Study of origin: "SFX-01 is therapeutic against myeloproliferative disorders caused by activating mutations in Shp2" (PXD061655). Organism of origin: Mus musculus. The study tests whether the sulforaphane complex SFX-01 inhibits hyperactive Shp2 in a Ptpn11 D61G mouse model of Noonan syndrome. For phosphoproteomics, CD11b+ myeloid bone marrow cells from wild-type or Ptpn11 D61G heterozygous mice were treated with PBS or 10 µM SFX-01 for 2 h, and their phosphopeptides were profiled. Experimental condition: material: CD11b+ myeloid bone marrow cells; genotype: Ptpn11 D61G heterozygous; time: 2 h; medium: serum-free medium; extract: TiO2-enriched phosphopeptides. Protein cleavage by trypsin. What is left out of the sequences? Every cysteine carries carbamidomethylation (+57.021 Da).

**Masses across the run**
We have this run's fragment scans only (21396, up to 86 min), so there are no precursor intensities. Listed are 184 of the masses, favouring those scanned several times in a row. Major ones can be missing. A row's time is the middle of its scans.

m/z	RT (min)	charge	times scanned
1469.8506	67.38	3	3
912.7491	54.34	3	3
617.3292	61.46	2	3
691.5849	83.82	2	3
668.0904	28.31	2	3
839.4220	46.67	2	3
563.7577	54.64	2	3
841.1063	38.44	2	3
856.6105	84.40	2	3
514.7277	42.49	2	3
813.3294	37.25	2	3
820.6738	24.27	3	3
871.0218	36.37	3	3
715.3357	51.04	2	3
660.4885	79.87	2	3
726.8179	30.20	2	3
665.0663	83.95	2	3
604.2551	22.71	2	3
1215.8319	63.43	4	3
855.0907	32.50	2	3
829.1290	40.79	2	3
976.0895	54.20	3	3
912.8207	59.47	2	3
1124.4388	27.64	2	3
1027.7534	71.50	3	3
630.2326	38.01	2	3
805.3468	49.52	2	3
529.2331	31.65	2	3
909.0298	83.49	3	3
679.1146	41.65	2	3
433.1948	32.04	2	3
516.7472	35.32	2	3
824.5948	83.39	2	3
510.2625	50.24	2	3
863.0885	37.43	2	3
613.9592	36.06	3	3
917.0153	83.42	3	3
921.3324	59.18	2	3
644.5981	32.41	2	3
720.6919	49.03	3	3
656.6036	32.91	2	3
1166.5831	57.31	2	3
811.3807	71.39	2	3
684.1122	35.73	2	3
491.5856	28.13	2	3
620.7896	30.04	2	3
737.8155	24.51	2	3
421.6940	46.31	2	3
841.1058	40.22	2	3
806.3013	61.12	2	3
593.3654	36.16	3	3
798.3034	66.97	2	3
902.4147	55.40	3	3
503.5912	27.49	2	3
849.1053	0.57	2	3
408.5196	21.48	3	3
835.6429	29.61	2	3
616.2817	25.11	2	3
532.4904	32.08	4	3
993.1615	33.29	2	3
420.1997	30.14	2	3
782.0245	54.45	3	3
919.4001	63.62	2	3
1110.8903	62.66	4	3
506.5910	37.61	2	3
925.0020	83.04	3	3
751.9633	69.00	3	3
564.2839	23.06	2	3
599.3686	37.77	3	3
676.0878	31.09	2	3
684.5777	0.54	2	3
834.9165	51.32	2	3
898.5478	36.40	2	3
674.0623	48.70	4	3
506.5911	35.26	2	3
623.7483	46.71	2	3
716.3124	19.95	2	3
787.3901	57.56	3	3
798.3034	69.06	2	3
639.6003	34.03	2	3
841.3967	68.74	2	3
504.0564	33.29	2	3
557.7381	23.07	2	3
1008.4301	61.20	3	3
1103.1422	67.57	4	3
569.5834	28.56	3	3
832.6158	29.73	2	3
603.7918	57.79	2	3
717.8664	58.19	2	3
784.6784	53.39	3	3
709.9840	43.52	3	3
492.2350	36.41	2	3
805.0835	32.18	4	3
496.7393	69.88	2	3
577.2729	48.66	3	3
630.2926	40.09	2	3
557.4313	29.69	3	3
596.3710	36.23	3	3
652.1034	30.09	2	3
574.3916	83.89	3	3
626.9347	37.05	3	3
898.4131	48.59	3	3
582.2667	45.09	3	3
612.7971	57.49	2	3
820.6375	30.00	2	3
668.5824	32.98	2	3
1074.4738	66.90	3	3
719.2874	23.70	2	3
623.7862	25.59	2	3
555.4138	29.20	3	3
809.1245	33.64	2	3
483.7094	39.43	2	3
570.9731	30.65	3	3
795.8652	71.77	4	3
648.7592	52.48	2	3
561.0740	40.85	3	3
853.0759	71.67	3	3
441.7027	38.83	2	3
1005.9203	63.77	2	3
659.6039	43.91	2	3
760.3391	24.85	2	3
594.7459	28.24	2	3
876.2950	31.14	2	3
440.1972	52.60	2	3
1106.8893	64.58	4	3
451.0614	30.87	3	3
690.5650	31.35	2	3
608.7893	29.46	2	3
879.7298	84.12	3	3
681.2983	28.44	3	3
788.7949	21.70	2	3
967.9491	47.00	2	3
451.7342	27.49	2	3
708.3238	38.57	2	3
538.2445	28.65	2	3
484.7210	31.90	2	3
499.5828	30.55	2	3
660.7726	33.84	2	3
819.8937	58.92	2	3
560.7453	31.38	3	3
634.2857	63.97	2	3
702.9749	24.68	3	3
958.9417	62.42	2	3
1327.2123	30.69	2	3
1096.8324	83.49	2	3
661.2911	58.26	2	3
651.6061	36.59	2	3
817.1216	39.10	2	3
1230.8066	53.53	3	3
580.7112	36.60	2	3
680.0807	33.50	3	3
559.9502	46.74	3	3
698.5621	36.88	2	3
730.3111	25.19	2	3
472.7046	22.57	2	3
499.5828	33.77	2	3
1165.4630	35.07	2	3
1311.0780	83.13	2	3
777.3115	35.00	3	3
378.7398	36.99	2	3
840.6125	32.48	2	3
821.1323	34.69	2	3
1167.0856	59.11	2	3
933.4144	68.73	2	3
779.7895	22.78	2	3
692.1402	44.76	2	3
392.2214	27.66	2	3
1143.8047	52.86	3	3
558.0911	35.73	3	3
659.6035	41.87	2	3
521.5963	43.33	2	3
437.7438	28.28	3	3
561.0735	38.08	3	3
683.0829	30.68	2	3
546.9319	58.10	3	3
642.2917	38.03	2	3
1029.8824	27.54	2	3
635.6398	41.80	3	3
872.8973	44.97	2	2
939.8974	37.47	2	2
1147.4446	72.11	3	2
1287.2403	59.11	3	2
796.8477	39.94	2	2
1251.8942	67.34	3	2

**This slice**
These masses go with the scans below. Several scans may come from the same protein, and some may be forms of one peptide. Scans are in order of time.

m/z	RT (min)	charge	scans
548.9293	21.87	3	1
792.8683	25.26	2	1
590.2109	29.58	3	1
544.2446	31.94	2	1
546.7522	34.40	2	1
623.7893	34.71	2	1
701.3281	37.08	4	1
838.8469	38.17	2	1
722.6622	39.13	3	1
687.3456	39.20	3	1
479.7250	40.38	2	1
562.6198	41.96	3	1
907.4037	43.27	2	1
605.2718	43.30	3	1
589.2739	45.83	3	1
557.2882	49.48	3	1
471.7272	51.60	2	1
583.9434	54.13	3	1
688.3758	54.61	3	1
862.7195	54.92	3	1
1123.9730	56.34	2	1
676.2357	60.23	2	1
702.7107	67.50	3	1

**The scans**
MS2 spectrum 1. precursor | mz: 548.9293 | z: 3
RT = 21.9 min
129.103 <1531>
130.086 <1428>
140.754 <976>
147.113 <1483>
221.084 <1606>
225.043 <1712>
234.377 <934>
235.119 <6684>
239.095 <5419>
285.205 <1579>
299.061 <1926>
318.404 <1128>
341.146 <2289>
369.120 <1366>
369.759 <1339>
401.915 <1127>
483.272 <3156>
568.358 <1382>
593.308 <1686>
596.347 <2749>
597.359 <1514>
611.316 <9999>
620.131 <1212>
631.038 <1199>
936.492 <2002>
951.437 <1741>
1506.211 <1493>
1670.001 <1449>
Marked peaks:
ion	m/z
y1-H2O	129.10
y1-NH3	130.09
y1	147.11
int. PH	235.12
b2	285.21
int. PQD	341.15
b4-H3PO4	483.27
y5-H2O	593.31
b5-H3PO4	596.35
y5	611.32
b8-H3PO4	936.49
y8	951.44
Suggested sequence: RKS(ph)ELPQDPHTEK (strong, 90%)
From: Serine/threonine-protein phosphatase 2A 56 kDa regulatory subunit gamma isoform (Ppp2r5c, Q60996)

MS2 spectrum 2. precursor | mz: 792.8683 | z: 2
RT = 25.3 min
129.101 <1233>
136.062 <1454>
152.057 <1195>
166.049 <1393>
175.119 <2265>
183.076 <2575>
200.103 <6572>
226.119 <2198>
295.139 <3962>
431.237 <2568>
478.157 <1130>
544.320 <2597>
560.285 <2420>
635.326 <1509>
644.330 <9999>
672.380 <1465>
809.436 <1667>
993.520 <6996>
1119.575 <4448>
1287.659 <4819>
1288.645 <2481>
Marked peaks:
ion	m/z
y1	175.12
b2-NH3	183.08
b2	200.10
int. QP	226.12
y3	431.24
y4	544.32
y10-H3PO4++	560.29
y12-H3PO4++	644.33
y5	672.38
y6	809.44
y8	993.52
y10-H3PO4	1119.58
y12-H3PO4	1287.66
Suggested sequence: AQPAGS(ph)PSHQIQQR (very strong, 99%)
From: Retinoblastoma-like protein 2 (Rbl2, Q64700)

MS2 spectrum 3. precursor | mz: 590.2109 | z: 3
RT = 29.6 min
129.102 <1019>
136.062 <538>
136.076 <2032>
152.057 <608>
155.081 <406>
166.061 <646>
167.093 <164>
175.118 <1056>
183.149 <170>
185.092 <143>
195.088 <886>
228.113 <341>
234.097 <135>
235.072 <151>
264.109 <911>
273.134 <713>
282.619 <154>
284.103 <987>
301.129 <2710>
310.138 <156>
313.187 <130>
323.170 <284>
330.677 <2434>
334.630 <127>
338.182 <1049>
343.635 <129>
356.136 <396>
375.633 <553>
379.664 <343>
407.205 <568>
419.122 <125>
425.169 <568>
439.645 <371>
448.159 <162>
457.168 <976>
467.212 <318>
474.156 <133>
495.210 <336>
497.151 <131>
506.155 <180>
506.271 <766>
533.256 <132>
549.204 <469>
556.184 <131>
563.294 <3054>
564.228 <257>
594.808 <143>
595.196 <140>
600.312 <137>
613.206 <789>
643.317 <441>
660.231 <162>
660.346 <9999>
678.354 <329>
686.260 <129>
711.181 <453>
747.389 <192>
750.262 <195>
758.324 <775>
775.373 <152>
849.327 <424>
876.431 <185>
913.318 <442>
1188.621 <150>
Marked peaks:
ion	m/z
imm. Y	136.08
int. PG	155.08
int. HG-CO	167.09
y1	175.12
int. HG	195.09
int. M(ox)S	235.07
a2	273.13
b5-H3PO4++	282.62
b2	301.13
y6-H3PO4++	330.68
y2	338.18
b6-H3PO4++	356.14
y6++	379.66
y3-H3PO4	407.21
b8-H3PO4++	457.17
a4	467.21
b4	495.21
b8-H2O++	497.15
b8++	506.16
y4-H3PO4	506.27
y5-H3PO4	563.29
b5-H3PO4	564.23
y6-H3PO4	660.35
y6	758.32
y7-H3PO4	775.37
b8-H3PO4	913.32
Suggested sequence: YHGHS(ph)M(ox)SDPGVS(ph)YR (very strong, 98%)
From: Pyruvate dehydrogenase E1 component subunit alpha, somatic form, mitochondrial (Pdha1, P35486)

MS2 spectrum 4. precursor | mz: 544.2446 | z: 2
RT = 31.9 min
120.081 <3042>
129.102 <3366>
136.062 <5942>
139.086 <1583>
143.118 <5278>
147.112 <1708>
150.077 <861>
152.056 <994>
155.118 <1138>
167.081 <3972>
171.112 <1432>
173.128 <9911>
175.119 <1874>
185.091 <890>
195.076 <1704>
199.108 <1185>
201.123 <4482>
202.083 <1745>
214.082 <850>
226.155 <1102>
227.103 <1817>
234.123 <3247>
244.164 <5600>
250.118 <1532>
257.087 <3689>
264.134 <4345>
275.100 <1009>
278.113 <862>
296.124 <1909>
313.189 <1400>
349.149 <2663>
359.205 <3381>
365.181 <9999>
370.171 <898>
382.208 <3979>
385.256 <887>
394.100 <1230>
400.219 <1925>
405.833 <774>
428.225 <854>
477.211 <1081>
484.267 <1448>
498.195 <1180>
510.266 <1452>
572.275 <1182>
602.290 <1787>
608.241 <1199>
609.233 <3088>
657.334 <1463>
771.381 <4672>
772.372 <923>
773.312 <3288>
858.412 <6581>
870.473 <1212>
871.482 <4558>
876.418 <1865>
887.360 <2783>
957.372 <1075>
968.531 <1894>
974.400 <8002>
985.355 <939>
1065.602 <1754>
Marked peaks:
ion	m/z
imm. F	120.08
y1-H2O	129.10
y1	147.11
a2	173.13
b2	201.12
y2-H2O	226.16
y2	244.16
y3-H3PO4	313.19
int. SNF	349.15
y4-H3PO4	400.22
int. SNFQ	477.21
y4	498.20
b5-H2O	572.28
y5-H2O	608.24
y5-NH3	609.23
y6	773.31
y8-H3PO4	876.42
y7	887.36
y8-NH3	957.37
y8	974.40
Suggested sequence: ISNFQSS(ph)PK (very strong, 98%)
From: Transmembrane and coiled-coil domains protein 1 (Tmcc1, Q69ZZ6)

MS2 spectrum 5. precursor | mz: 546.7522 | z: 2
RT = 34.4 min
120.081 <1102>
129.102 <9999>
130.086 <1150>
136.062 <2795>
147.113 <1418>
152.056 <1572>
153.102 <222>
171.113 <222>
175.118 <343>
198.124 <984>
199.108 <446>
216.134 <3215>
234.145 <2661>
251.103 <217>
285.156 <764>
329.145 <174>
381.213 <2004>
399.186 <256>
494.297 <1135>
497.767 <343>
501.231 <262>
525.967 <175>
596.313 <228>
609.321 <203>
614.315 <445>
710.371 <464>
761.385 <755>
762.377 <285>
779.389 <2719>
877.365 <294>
Marked peaks:
ion	m/z
imm. F	120.08
y1-H2O	129.10
y1-NH3	130.09
y1	147.11
b2-H2O	198.12
b2-NH3	199.11
b2	216.13
y2	234.15
b3-H3PO4	285.16
y3	381.21
y4	494.30
precursor-H3PO4++	497.77
b5-H3PO4	501.23
y5	609.32
b6-H3PO4	614.32
y6	710.37
b7-H3PO4	761.39
y7-H3PO4	779.39
y7	877.37
Suggested sequence: SKS(ph)TDIFSK (very strong, 98%)
From: Protein NEDD1 (Nedd1, P33215)

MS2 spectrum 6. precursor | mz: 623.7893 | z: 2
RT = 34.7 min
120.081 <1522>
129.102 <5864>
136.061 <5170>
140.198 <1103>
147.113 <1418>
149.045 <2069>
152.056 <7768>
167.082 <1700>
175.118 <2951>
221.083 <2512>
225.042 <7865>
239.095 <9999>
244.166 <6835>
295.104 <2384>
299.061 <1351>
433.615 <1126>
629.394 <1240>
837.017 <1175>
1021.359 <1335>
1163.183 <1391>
Marked peaks: no ion series assigned
Suggested sequence: no confident match

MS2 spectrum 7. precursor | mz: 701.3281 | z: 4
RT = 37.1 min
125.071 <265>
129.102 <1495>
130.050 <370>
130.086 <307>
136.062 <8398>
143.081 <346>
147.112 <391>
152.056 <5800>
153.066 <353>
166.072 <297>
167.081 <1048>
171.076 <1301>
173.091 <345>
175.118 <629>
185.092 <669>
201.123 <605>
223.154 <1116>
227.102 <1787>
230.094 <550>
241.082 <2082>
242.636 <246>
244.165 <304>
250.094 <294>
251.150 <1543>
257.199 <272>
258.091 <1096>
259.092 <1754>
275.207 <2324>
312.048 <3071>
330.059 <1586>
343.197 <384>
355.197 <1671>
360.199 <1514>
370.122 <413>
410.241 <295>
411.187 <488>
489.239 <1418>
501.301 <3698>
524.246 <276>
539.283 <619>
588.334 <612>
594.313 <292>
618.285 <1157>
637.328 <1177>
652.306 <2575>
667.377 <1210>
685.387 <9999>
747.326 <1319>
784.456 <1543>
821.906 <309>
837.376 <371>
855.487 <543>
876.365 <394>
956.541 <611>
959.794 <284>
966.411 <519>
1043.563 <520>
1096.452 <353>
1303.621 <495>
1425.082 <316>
Marked peaks:
ion	m/z
y1-H2O	129.10
y1-NH3	130.09
y1	147.11
a2	223.15
b2	251.15
y2	275.21
y6++	343.20
int. PEK	355.20
int. PSPE	411.19
y4	501.30
int. PSPEK	539.28
y5	588.33
b5	637.33
b11-H3PO4++	652.31
y6-H2O	667.38
y6	685.39
y7	784.46
y8	855.49
y9	956.54
y10	1043.56
b11-H3PO4	1303.62
Suggested sequence: HIKEEPLS(ph)EEEPCTSTAVPSPEKK (strong, 95%)
From: Nucleolar protein 58 (Nop58, Q6DFW4)

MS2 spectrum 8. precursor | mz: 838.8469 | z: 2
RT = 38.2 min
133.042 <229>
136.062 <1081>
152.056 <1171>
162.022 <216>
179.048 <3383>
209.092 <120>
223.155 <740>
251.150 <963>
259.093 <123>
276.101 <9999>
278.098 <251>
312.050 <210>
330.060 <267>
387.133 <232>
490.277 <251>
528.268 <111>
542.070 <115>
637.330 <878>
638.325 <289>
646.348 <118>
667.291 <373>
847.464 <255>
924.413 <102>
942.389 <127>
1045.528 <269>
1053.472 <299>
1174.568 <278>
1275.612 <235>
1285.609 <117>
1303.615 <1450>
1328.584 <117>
Marked peaks:
ion	m/z
imm. C(cam)	133.04
y1	179.05
a2	223.16
b2	251.15
int. EE	259.09
y2	276.10
y3-H2O	387.13
b4-H2O	490.28
b5	637.33
b7	847.46
y8-H3PO4	942.39
b9-H3PO4	1045.53
b10-H3PO4	1174.57
b11-H3PO4	1303.62
Suggested sequence: HIKEEPLS(ph)EEEPC (very strong, 99%)
From: Nucleolar protein 58 (Nop58, Q6DFW4)

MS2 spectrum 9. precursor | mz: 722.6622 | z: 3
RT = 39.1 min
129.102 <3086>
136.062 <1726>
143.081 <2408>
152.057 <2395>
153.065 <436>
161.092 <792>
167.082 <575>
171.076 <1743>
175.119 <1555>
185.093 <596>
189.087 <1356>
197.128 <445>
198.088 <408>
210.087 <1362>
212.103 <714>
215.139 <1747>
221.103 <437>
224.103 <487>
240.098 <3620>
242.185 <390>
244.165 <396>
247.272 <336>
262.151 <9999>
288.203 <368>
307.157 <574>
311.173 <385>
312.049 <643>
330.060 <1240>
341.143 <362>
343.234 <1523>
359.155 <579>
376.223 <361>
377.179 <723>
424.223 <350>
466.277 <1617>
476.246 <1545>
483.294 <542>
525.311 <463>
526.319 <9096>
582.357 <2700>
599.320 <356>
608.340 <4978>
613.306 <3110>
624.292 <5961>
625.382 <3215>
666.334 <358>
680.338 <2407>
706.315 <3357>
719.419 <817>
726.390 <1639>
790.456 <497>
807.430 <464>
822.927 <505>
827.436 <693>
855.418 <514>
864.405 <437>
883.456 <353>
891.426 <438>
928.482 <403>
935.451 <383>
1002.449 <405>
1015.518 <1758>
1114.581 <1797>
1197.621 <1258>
Marked peaks:
ion	m/z
a2	161.09
b2-H2O	171.08
y1	175.12
b2	189.09
y2	262.15
y5++	307.16
int. PNV	311.17
b4-H3PO4	359.16
y3	377.18
y4	476.25
y5	613.31
y6	726.39
y7	827.44
y8	928.48
y9	1015.52
y10	1114.58
y11-CH4SO	1197.62
Suggested sequence: STST(ph)PNVHM(ox)VSTTLHVDSR at M+1 (weak, 60%); alternatively STS(ph)TPNVHM(ox)VSTTLHVDSR at M+1 (very weak, 30%); alternatively S(ph)TSTPNVHM(ox)VSTTLHVDSR at M+1 (very weak, 5%)
Localization is not certain.
From: RAF proto-oncogene serine/threonine-protein kinase (Raf1, Q99N57)

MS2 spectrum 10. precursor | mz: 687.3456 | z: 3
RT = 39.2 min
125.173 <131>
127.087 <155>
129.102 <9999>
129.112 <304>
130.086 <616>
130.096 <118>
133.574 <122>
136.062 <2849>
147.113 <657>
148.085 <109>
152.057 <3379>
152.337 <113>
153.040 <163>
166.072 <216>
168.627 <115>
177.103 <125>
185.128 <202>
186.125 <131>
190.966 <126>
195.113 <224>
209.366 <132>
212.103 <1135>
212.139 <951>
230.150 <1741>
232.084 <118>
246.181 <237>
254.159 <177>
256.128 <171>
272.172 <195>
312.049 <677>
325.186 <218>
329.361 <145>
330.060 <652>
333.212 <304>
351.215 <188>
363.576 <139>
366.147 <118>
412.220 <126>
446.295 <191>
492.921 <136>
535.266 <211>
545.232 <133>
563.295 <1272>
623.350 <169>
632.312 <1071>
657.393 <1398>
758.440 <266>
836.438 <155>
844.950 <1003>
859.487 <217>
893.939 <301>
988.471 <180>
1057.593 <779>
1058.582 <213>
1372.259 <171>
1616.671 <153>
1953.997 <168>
Marked peaks:
ion	m/z
y1-H2O	129.10
imm. R	129.11
y1-NH3	130.09
y1	147.11
b2	186.13
b3-NH3	256.13
y3	333.21
y12-H3PO4++	623.35
y15++	836.44
y16-H3PO4++	844.95
y16++	893.94
Suggested sequence: KGSDIQSSS(ph)ALYPVGRVSK at M+1 (very weak, 35%); alternatively KGSDIQSS(ph)SALYPVGRVSK at M+1 (very weak, 25%); alternatively KGSDIQSSSALYPVGRVS(ph)K at M+1 (very weak, 5%)
Localization is not certain.
From: Histone-lysine N-methyltransferase 2A (Kmt2a, P55200), if the peptide is right

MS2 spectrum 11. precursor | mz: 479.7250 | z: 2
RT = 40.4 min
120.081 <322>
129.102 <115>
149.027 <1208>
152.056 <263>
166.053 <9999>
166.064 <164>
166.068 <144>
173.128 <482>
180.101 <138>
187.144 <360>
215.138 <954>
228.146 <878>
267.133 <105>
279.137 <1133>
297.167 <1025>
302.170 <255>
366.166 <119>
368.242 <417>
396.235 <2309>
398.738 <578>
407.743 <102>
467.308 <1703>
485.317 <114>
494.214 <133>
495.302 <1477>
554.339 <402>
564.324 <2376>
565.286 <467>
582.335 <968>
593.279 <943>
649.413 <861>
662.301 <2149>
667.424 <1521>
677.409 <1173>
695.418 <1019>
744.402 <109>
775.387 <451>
Marked peaks:
ion	m/z
y1	166.05
y2-CH4SO	215.14
b2	228.15
y2	279.14
b3-H3PO4	297.17
y3-CH4SO	302.17
y3	366.17
b4-H3PO4	396.24
b4	494.21
b5-H3PO4	495.30
a5	565.29
b6-H3PO4	582.34
b5	593.28
b6-H2O	662.30
b7-H3PO4	695.42
b7-H2O	775.39
Suggested sequence: RAS(ph)VVSLM(ox) (very strong, 99%)
From: Protein EVI2B (Evi2b, Q8VD58)

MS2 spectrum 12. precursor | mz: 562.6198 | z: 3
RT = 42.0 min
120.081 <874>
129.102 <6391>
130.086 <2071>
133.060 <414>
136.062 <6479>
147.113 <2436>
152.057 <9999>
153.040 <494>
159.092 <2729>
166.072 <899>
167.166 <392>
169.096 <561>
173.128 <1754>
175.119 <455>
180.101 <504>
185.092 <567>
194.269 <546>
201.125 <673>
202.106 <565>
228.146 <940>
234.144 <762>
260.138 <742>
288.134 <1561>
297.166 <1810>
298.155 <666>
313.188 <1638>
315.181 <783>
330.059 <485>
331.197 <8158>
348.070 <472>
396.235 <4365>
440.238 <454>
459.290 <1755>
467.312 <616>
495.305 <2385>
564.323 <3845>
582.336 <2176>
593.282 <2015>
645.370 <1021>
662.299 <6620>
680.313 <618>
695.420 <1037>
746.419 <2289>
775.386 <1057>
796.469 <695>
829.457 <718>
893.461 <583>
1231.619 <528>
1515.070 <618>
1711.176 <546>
Compared with scan 11, this peptide measures about 727.40 Da heavier. Shared peaks include scan 11's b2 and b5. Moved by the same mass: that scan's y1 to 893.46 (y7 here).
Marked peaks:
ion	m/z
y1-H2O	129.10
y1-NH3	130.09
y1	147.11
imm. W	159.09
int. SL-CO	173.13
int. PS	185.09
int. SL	201.13
b2	228.15
y2	234.14
b5-H2O++	288.13
b3-H3PO4	297.17
y3-H2O	313.19
int. WK	315.18
y3	331.20
b4-H3PO4	396.24
y4	459.29
b5-H3PO4	495.31
b6-H3PO4	582.34
b5	593.28
y5	645.37
b6-H2O	662.30
b6	680.31
b7-H3PO4	695.42
y6	746.42
b7-H2O	775.39
y7-CH4SO	829.46
y7	893.46
Suggested sequence: RAS(ph)VVSLM(ox)TWKPSK (very strong, 99%)
From: Protein EVI2B (Evi2b, Q8VD58)

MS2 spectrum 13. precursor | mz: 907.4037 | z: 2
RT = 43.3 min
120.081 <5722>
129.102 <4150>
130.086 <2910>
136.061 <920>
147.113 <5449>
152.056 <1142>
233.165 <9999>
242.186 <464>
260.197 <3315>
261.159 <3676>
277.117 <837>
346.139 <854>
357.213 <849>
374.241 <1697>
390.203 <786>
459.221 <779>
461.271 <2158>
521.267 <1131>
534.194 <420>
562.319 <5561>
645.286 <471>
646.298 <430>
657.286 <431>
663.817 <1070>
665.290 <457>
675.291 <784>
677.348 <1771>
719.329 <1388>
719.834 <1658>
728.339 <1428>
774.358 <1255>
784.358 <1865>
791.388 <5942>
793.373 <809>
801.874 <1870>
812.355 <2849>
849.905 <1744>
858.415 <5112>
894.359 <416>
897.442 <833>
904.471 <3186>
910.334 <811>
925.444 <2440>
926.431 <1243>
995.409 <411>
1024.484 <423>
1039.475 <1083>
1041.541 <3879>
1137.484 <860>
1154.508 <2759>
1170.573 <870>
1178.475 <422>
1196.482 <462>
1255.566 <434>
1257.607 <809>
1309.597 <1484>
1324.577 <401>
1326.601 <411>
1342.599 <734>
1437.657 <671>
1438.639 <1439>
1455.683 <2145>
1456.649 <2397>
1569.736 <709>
Marked peaks:
ion	m/z
imm. F	120.08
y1-H2O	129.10
y1-NH3	130.09
y1	147.11
a2	233.17
y2-H2O	242.19
y2	260.20
b2	261.16
int. FE	277.12
y3-NH3	357.21
y3	374.24
b3	390.20
b4-H3PO4	459.22
y4	461.27
y9++	521.27
y5	562.32
y12-H3PO4++	663.82
y6	677.35
y13-H3PO4++	728.34
y7-NH3	774.36
y7	791.39
y14-H3PO4++	801.87
b7-H3PO4	812.36
precursor-H3PO4++	858.42
y8	904.47
b7	910.33
b8-H3PO4	925.44
b9-H3PO4	1039.48
y9	1041.54
b10-H3PO4	1154.51
y10	1170.57
b11-H3PO4	1255.57
y11	1257.61
b12-H3PO4	1342.60
y13-H3PO4	1455.68
Suggested sequence: LFES(ph)SEHINDTSNLK (very strong, 98%)
From: Protein EVI2B (Evi2b, Q8VD58)

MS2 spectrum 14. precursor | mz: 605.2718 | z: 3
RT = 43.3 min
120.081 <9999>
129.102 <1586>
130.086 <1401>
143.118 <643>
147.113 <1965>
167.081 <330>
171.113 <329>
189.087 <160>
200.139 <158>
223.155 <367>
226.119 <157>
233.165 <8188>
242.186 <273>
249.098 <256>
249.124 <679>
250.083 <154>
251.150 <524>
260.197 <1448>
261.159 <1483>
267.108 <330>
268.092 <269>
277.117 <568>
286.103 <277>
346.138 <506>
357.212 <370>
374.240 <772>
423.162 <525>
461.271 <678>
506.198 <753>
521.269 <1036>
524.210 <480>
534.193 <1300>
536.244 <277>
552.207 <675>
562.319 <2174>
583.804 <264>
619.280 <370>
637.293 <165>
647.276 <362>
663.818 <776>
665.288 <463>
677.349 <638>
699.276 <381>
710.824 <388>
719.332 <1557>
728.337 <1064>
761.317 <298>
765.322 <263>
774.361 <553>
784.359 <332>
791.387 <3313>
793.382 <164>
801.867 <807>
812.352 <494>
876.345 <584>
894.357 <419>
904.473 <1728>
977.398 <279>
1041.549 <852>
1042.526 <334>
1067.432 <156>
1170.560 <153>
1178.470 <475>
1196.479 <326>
The same neutral mass as scan 13, in a different charge state and at about the same time. Recurring here: scan 13's y2, y3, y4, y5, y6, y7, y8 and y9++.
Marked peaks:
ion	m/z
imm. F	120.08
y1-H2O	129.10
y1-NH3	130.09
y1	147.11
int. TS	189.09
int. HI-CO	223.16
a2	233.17
y2-H2O	242.19
int. EH-H2O	249.10
int. FE-CO	249.12
int. HI	251.15
y2	260.20
b2	261.16
int. EH	267.11
int. FE	277.12
y3-NH3	357.21
y3	374.24
y4	461.27
y9++	521.27
y5	562.32
y12-H3PO4++	663.82
y6	677.35
y13-H3PO4++	728.34
y7-NH3	774.36
y7	791.39
y14-H3PO4++	801.87
b7-H3PO4	812.35
y8	904.47
Suggested sequence: LFES(ph)SEHINDTSNLK (moderate, 70%); alternatively LFESS(ph)EHINDTSNLK (very weak, 30%)
Localization is not certain.
From: Protein EVI2B (Evi2b, Q8VD58)

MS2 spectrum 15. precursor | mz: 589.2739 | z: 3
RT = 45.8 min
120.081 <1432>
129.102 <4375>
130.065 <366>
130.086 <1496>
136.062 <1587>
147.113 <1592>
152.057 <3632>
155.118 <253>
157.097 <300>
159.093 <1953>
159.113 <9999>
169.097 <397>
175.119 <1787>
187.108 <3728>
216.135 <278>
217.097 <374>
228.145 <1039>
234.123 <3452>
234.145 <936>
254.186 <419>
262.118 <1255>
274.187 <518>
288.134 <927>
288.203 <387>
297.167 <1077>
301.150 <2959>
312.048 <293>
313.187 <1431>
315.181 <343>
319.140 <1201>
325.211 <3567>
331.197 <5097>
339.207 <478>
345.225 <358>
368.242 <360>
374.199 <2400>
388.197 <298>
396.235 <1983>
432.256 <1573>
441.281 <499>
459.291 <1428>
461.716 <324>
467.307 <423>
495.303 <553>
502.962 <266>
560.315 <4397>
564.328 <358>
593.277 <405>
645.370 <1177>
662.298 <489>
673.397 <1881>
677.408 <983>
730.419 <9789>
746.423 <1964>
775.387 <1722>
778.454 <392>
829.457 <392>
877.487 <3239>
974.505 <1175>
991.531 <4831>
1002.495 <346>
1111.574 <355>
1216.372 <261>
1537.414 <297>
Relative to scan 12, the neutral mass is about 79.96 Da heavier. Recurring here: that scan's b2, b5, y1, y2, y3, y4, y5 and y6.
Marked peaks:
ion	m/z
y1-H2O	129.10
y1-NH3	130.09
y1	147.11
y3-H2O++	157.10
imm. W	159.09
y2-H2O	216.14
b2	228.15
y2	234.15
b5-H2O++	288.13
b3-H3PO4	297.17
y3-H2O	313.19
y3	331.20
b7-H3PO4++	388.20
b4-H3PO4	396.24
y4-H2O	441.28
y4	459.29
b8-H3PO4++	461.72
b5-H3PO4	495.30
b5	593.28
y5	645.37
b6-H3PO4	662.30
y6	746.42
b7-H3PO4	775.39
y7-CH4SO	829.46
Suggested sequence: RAS(ph)VVS(ph)LM(ox)TWKPSK (very strong, 99%)
From: Protein EVI2B (Evi2b, Q8VD58)

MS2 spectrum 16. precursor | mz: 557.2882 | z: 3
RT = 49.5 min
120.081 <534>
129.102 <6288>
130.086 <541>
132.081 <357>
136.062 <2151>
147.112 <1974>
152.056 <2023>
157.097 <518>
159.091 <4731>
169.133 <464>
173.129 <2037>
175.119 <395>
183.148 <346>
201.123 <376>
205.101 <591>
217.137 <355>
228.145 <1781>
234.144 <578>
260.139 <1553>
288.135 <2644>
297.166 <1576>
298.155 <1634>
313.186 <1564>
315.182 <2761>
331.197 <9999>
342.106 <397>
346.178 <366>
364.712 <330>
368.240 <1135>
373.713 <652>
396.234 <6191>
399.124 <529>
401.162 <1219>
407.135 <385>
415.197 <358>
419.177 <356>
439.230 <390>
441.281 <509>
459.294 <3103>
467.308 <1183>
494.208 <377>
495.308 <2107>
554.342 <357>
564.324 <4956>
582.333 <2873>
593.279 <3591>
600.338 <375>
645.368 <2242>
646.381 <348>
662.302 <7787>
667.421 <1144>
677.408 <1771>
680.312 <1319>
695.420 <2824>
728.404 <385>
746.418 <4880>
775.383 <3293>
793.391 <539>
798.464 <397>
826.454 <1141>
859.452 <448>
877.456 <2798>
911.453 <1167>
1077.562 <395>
Against scan 12, the neutral mass is about 15.99 Da lighter. Shared peaks include scan 12's b5, b6, y1, y2, y3, y4, y5 and y6. Moved by the same mass: scan 12's y7 to 877.46.
Marked peaks:
ion	m/z
y1-H2O	129.10
y1-NH3	130.09
y1	147.11
y3-H2O++	157.10
imm. W	159.09
int. SL-CO	173.13
int. SL	201.12
b2	228.15
y2	234.14
b5-H2O++	288.14
b3-H3PO4	297.17
y3-H2O	313.19
int. WK	315.18
y3	331.20
int. LMT	346.18
y6-H2O++	364.71
y6++	373.71
b4-H3PO4	396.23
y7++	439.23
y4-H2O	441.28
y4	459.29
b4	494.21
b5-H3PO4	495.31
b6-H3PO4	582.33
b5	593.28
y5	645.37
b6-H2O	662.30
b6	680.31
b7-H3PO4	695.42
y6-H2O	728.40
y6	746.42
b7-H2O	775.38
b7	793.39
b8-H3PO4	826.45
y7-H2O	859.45
y7	877.46
y9	1077.56
Suggested sequence: RAS(ph)VVSLMTWKPSK (very strong, 99%)
From: Protein EVI2B (Evi2b, Q8VD58)

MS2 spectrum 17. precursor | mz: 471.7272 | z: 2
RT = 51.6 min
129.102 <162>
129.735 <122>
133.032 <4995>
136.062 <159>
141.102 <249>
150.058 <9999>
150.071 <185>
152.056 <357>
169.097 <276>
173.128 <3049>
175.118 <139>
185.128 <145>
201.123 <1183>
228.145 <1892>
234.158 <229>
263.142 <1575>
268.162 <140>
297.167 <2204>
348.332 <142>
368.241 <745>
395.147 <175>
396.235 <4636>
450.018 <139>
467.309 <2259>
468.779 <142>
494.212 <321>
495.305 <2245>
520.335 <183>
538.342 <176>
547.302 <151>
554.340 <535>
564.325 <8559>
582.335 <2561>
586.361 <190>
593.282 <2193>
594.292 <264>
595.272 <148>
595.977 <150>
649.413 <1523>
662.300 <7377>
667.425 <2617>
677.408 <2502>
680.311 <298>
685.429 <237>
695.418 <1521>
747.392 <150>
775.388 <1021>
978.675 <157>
Relative to scan 11, the neutral mass is about 16.00 Da lighter. Recurring here: scan 11's b2, b4 and b5. Moved by the same mass: that scan's y1 to 150.06, y2 to 263.14.
Marked peaks:
ion	m/z
y1	150.06
int. SL-CO	173.13
int. SL	201.12
b2	228.15
y2	263.14
b3-H3PO4	297.17
b3	395.15
b4-H3PO4	396.24
b4	494.21
b5-H3PO4	495.31
b6-H3PO4	582.34
b5	593.28
b6-H2O	662.30
b6	680.31
b7-H3PO4	695.42
b7-H2O	775.39
Suggested sequence: RAS(ph)VVSLM (very strong, 99%)
From: Protein EVI2B (Evi2b, Q8VD58)

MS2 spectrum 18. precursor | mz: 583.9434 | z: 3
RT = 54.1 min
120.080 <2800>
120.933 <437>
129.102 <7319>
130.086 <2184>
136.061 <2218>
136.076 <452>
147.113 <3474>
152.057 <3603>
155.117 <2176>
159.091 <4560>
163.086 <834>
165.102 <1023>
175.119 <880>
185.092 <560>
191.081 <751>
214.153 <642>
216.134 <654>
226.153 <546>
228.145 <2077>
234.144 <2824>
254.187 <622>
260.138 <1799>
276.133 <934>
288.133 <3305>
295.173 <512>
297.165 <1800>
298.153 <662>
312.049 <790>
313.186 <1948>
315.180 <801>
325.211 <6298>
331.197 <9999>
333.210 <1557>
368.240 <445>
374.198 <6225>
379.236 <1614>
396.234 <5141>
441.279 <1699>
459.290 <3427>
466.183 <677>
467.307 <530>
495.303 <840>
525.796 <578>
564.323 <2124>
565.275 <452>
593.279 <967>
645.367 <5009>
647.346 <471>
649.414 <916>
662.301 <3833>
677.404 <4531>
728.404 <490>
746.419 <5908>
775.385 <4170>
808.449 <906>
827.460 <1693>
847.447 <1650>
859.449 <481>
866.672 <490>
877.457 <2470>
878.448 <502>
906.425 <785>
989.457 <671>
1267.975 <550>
Compared with scan 16, the neutral mass is about 79.97 Da heavier. Recurring here: scan 16's b5, y1, y2, y3, y4, y5, y6 and y7.
Marked peaks:
ion	m/z
y1-H2O	129.10
y1-NH3	130.09
y1	147.11
imm. W	159.09
int. PS	185.09
y2-H2O	216.13
int. KP	226.15
b2	228.15
y2	234.14
b5-H2O++	288.13
b3-H3PO4	297.17
y3-H2O	313.19
int. WK	315.18
y3	331.20
b4-H3PO4	396.23
y4-H2O	441.28
y4	459.29
b5-H3PO4	495.30
b5	593.28
y5	645.37
b6-H3PO4	662.30
y6-H2O	728.40
y6	746.42
b7-H3PO4	775.39
y7-H2O	859.45
y7	877.46
b8-H3PO4	906.43
Suggested sequence: RAS(ph)VVS(ph)LMTWKPSK (very strong, 99%)
From: Protein EVI2B (Evi2b, Q8VD58)

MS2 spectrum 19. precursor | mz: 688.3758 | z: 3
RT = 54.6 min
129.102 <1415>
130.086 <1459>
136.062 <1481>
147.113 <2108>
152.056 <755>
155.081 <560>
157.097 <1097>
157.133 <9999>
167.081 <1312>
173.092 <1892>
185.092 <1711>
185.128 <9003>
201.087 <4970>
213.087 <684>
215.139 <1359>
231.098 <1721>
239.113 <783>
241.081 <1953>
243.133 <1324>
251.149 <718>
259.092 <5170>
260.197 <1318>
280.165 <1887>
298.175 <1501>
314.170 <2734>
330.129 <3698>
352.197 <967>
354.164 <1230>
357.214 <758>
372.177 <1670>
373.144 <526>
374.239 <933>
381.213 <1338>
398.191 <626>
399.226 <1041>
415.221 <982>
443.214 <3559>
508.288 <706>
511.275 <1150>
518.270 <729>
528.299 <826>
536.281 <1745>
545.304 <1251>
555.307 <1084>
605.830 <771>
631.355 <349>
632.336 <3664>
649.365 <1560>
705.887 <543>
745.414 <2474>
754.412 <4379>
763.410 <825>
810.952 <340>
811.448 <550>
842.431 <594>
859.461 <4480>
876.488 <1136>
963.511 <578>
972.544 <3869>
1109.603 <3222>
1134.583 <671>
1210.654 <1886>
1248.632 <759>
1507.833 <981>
Marked peaks:
ion	m/z
y1-H2O	129.10
y1-NH3	130.09
y1	147.11
int. PS-CO	157.10
a2	157.13
int. PS-H2O	167.08
int. AE-CO	173.09
int. PS	185.09
b2	185.13
int. AE	201.09
int. LT	215.14
int. EE-CO	231.10
int. TH	239.11
int. EE-H2O	241.08
int. EL	243.13
int. HL	251.15
int. EE	259.09
y2	260.20
int. LPS-H2O	280.17
int. LPS	298.18
b3	314.17
int. AEE	330.13
int. LTH	352.20
int. EEL-H2O	354.16
y3-NH3	357.21
int. EEL	372.18
int. SGNN	373.14
y3	374.24
int. PSLT	399.23
a4	415.22
b4	443.21
int. PSLTH	536.28
y5	545.30
y10++	555.31
y11++	605.83
y6	632.34
int. PSLTHL	649.37
y13++	705.89
y7	745.41
y14++	754.41
y15++	810.95
y15++ isotope	811.45
y8-NH3	842.43
y8	859.46
y9	972.54
y10	1109.60
y11	1210.65
y14	1507.83
Suggested sequence: LAEELPSLTHLNLSGNNLK (very strong, 99%)
From: Acidic leucine-rich nuclear phosphoprotein 32 family member B (Anp32b, Q9EST5)

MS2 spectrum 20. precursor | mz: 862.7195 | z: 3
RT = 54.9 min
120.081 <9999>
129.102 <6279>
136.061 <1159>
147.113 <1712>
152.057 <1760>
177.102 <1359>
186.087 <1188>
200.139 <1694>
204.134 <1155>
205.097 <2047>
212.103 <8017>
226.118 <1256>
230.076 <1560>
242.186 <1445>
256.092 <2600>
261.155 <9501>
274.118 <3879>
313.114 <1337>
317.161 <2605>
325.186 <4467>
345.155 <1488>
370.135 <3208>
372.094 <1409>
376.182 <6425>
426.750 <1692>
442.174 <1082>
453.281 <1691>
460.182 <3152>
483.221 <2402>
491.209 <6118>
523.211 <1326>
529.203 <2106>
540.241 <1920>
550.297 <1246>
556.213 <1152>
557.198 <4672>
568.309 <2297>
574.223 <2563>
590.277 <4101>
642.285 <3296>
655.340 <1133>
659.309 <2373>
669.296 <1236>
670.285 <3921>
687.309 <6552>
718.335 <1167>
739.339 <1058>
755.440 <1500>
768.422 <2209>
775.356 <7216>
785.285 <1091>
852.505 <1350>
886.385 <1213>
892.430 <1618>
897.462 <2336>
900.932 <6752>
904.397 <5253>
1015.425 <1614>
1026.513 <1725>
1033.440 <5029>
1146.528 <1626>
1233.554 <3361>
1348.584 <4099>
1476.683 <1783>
Marked peaks:
ion	m/z
imm. F	120.08
y1-H2O	129.10
y1	147.11
a2	177.10
int. GQ	186.09
y2	204.13
b2	205.10
int. PN	212.10
int. DN	230.08
int. LK	242.19
y3	261.16
b3-H3PO4	274.12
int. NIP	325.19
b4-H3PO4	345.16
b3	372.09
y4	376.18
int. PNLK	453.28
b5-H3PO4	460.18
y5	491.21
int. PNLKD	568.31
b6-H3PO4	574.22
y6	590.28
int. PNLKDS	655.34
b7-H3PO4	687.31
y7	718.34
y8	775.36
b7	785.29
y9-H2O	886.39
y17++	900.93
y9	904.40
y10-H2O	1015.43
y10	1033.44
y11	1146.53
y12	1233.55
y13	1348.58
y14	1476.68
Suggested sequence: FGS(ph)ADNIPNLKDSLEEGQVDDGGK at M+1 (very strong, 99%)
From: Transmembrane and coiled-coil domains protein 1 (Tmcc1, Q69ZZ6)

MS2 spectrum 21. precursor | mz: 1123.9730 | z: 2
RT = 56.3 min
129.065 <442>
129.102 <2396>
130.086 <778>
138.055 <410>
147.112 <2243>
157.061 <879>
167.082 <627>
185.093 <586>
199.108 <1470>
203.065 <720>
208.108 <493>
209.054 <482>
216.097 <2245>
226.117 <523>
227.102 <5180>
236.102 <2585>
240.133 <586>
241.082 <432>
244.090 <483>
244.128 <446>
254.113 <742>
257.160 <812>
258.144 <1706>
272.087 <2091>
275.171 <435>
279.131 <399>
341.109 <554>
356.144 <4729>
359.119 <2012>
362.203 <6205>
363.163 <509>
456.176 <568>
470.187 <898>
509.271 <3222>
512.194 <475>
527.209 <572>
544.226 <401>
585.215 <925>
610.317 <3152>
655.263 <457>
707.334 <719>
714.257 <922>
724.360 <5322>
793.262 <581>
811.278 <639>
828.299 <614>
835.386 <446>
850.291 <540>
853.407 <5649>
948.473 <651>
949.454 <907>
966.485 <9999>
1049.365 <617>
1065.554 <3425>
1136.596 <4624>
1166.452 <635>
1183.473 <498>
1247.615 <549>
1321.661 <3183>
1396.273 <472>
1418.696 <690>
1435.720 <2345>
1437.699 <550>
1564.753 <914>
Marked peaks:
ion	m/z
y1-H2O	129.10
y1-NH3	130.09
y1	147.11
int. PE-CO	199.11
b2	203.07
int. NT	216.10
int. PE	227.10
int. EN	244.09
y2-H2O	257.16
y2-NH3	258.14
b3-H2O	272.09
y2	275.17
int. PEE	356.14
b4-H3PO4	359.12
y3	362.20
int. NTF	363.16
int. PEEN	470.19
y4	509.27
int. PEENG	527.21
b6-H3PO4	585.22
y5	610.32
int. PEENGQ	655.26
y6-NH3	707.33
b7-H3PO4	714.26
y6	724.36
b8-H3PO4	828.30
y7-H2O	835.39
y7	853.41
y8-H2O	948.47
y8-NH3	949.45
y8	966.49
y9	1065.55
y10	1136.60
b12-H3PO4	1183.47
y11-NH3	1247.62
y12	1321.66
y13-NH3	1418.70
y13	1435.72
y14	1564.75
Suggested sequence: SDSS(ph)PEENGQAVLENTFSQK (moderate, 70%); alternatively SDS(ph)SPEENGQAVLENTFSQK (very weak, 30%)
Localization is not certain.
From: Golgb1 protein (Golgb1, B2RWW2)

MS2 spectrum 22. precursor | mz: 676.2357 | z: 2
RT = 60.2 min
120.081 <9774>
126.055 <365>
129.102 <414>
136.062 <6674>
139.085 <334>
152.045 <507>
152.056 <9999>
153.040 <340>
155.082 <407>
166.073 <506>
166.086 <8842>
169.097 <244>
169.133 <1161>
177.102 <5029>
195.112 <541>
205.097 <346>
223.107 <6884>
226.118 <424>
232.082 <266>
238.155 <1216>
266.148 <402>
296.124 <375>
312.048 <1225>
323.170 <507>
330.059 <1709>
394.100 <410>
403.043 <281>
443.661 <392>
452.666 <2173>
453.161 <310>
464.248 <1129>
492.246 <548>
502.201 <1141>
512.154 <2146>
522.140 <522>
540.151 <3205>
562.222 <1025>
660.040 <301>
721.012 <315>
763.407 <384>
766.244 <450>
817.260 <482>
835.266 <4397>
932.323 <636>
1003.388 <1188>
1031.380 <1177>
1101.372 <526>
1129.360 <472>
Marked peaks: no ion series assigned
Suggested sequence: unassigned

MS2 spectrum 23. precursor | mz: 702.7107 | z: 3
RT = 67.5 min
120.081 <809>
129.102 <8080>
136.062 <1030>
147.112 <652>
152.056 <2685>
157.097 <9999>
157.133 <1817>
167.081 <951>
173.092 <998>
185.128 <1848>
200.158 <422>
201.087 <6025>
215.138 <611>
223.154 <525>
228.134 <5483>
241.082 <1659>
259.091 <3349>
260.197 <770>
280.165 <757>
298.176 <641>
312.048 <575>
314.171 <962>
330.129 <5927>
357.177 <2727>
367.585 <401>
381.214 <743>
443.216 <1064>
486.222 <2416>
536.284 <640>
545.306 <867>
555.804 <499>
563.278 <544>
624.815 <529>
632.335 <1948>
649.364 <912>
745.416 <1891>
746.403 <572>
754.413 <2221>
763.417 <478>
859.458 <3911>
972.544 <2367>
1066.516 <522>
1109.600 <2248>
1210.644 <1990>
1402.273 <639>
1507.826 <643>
Relative to scan 19, this peptide measures about 43.00 Da heavier. Recurring here: that scan's y6, y7, y8, y9, y10, y11, y14 and y14++. Shifted by that mass: scan 19's b2 to 228.13, b3 to 357.18, b4 to 486.22.
Marked peaks:
ion	m/z
a1	129.10
y1	147.11
b1	157.10
int. AE-CO	173.09
int. AE	201.09
int. LT	215.14
b2	228.13
int. EE-H2O	241.08
int. EE	259.09
y2	260.20
int. LPS-H2O	280.17
int. LPS	298.18
int. AEE	330.13
b3	357.18
int. AEEL	443.22
b4	486.22
int. PSLTH	536.28
y5	545.31
y6	632.34
int. PSLTHL	649.36
y7	745.42
y14++	754.41
y8	859.46
y9	972.54
y10	1109.60
y11	1210.64
y14	1507.83
Suggested sequence: (carb)-LAEELPSLTHLNLSGNNLK (strong, 90%)
From: Acidic leucine-rich nuclear phosphoprotein 32 family member B (Anp32b, Q9EST5)

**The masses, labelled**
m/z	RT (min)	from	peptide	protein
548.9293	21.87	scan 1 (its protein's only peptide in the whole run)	RKS(ph)ELPQDPHTEK	Ppp2r5c (rests on one peptide)
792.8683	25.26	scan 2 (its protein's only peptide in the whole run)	AQPAGS(ph)PSHQIQQR	Rbl2 (rests on one peptide)
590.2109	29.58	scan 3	YHGHS(ph)M(ox)SDPGVS(ph)YR	Pdha1
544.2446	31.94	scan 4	ISNFQSS(ph)PK	Tmcc1
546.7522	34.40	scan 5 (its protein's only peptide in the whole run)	SKS(ph)TDIFSK	Nedd1 (rests on one peptide)
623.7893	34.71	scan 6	unknown	-
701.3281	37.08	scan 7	HIKEEPLS(ph)EEEPCTSTAVPSPEKK	Nop58
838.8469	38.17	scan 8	HIKEEPLS(ph)EEEPC	Nop58
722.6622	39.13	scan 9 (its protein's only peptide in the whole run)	STST(ph)PNVHM(ox)VSTTLHVDSR at M+1 (site uncertain)	Raf1 (rests on one peptide)
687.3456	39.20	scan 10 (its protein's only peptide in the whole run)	KGSDIQSSS(ph)ALYPVGRVSK at M+1 (only a guess)	Kmt2a, if the peptide is right (rests on one peptide)
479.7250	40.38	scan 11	RAS(ph)VVSLM(ox)	Evi2b
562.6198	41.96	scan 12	RAS(ph)VVSLM(ox)TWKPSK	Evi2b
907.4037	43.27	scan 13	LFES(ph)SEHINDTSNLK	Evi2b
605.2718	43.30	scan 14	LFES(ph)SEHINDTSNLK (site uncertain)	Evi2b
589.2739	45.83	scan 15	RAS(ph)VVS(ph)LM(ox)TWKPSK	Evi2b
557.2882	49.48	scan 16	RAS(ph)VVSLMTWKPSK	Evi2b
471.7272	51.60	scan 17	RAS(ph)VVSLM	Evi2b
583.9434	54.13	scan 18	RAS(ph)VVS(ph)LMTWKPSK	Evi2b
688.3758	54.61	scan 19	LAEELPSLTHLNLSGNNLK	Anp32b
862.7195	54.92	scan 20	FGS(ph)ADNIPNLKDSLEEGQVDDGGK at M+1	Tmcc1
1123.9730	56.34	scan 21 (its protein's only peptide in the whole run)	SDSS(ph)PEENGQAVLENTFSQK (site uncertain)	Golgb1 (rests on one peptide)
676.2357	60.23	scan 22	unknown	-
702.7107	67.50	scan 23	(carb)-LAEELPSLTHLNLSGNNLK	Anp32b

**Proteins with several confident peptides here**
- Scans 4 and 20: 2 peptides of Transmembrane and coiled-coil domains protein 1 (Tmcc1, Q69ZZ6). These scans cover residues 376-399 and 404-412 of its 649 residues.
- Scans 7 and 8: 2 peptides of Nucleolar protein 58 (Nop58, Q6DFW4). These scans cover residues 502-525 of its 536 residues.
- Scans 11, 12, 13, 14, 15, 16, 17 and 18: 3 peptides of Protein EVI2B (Evi2b, Q8VD58). These scans cover residues 267-280 and 292-306 of its 444 residues.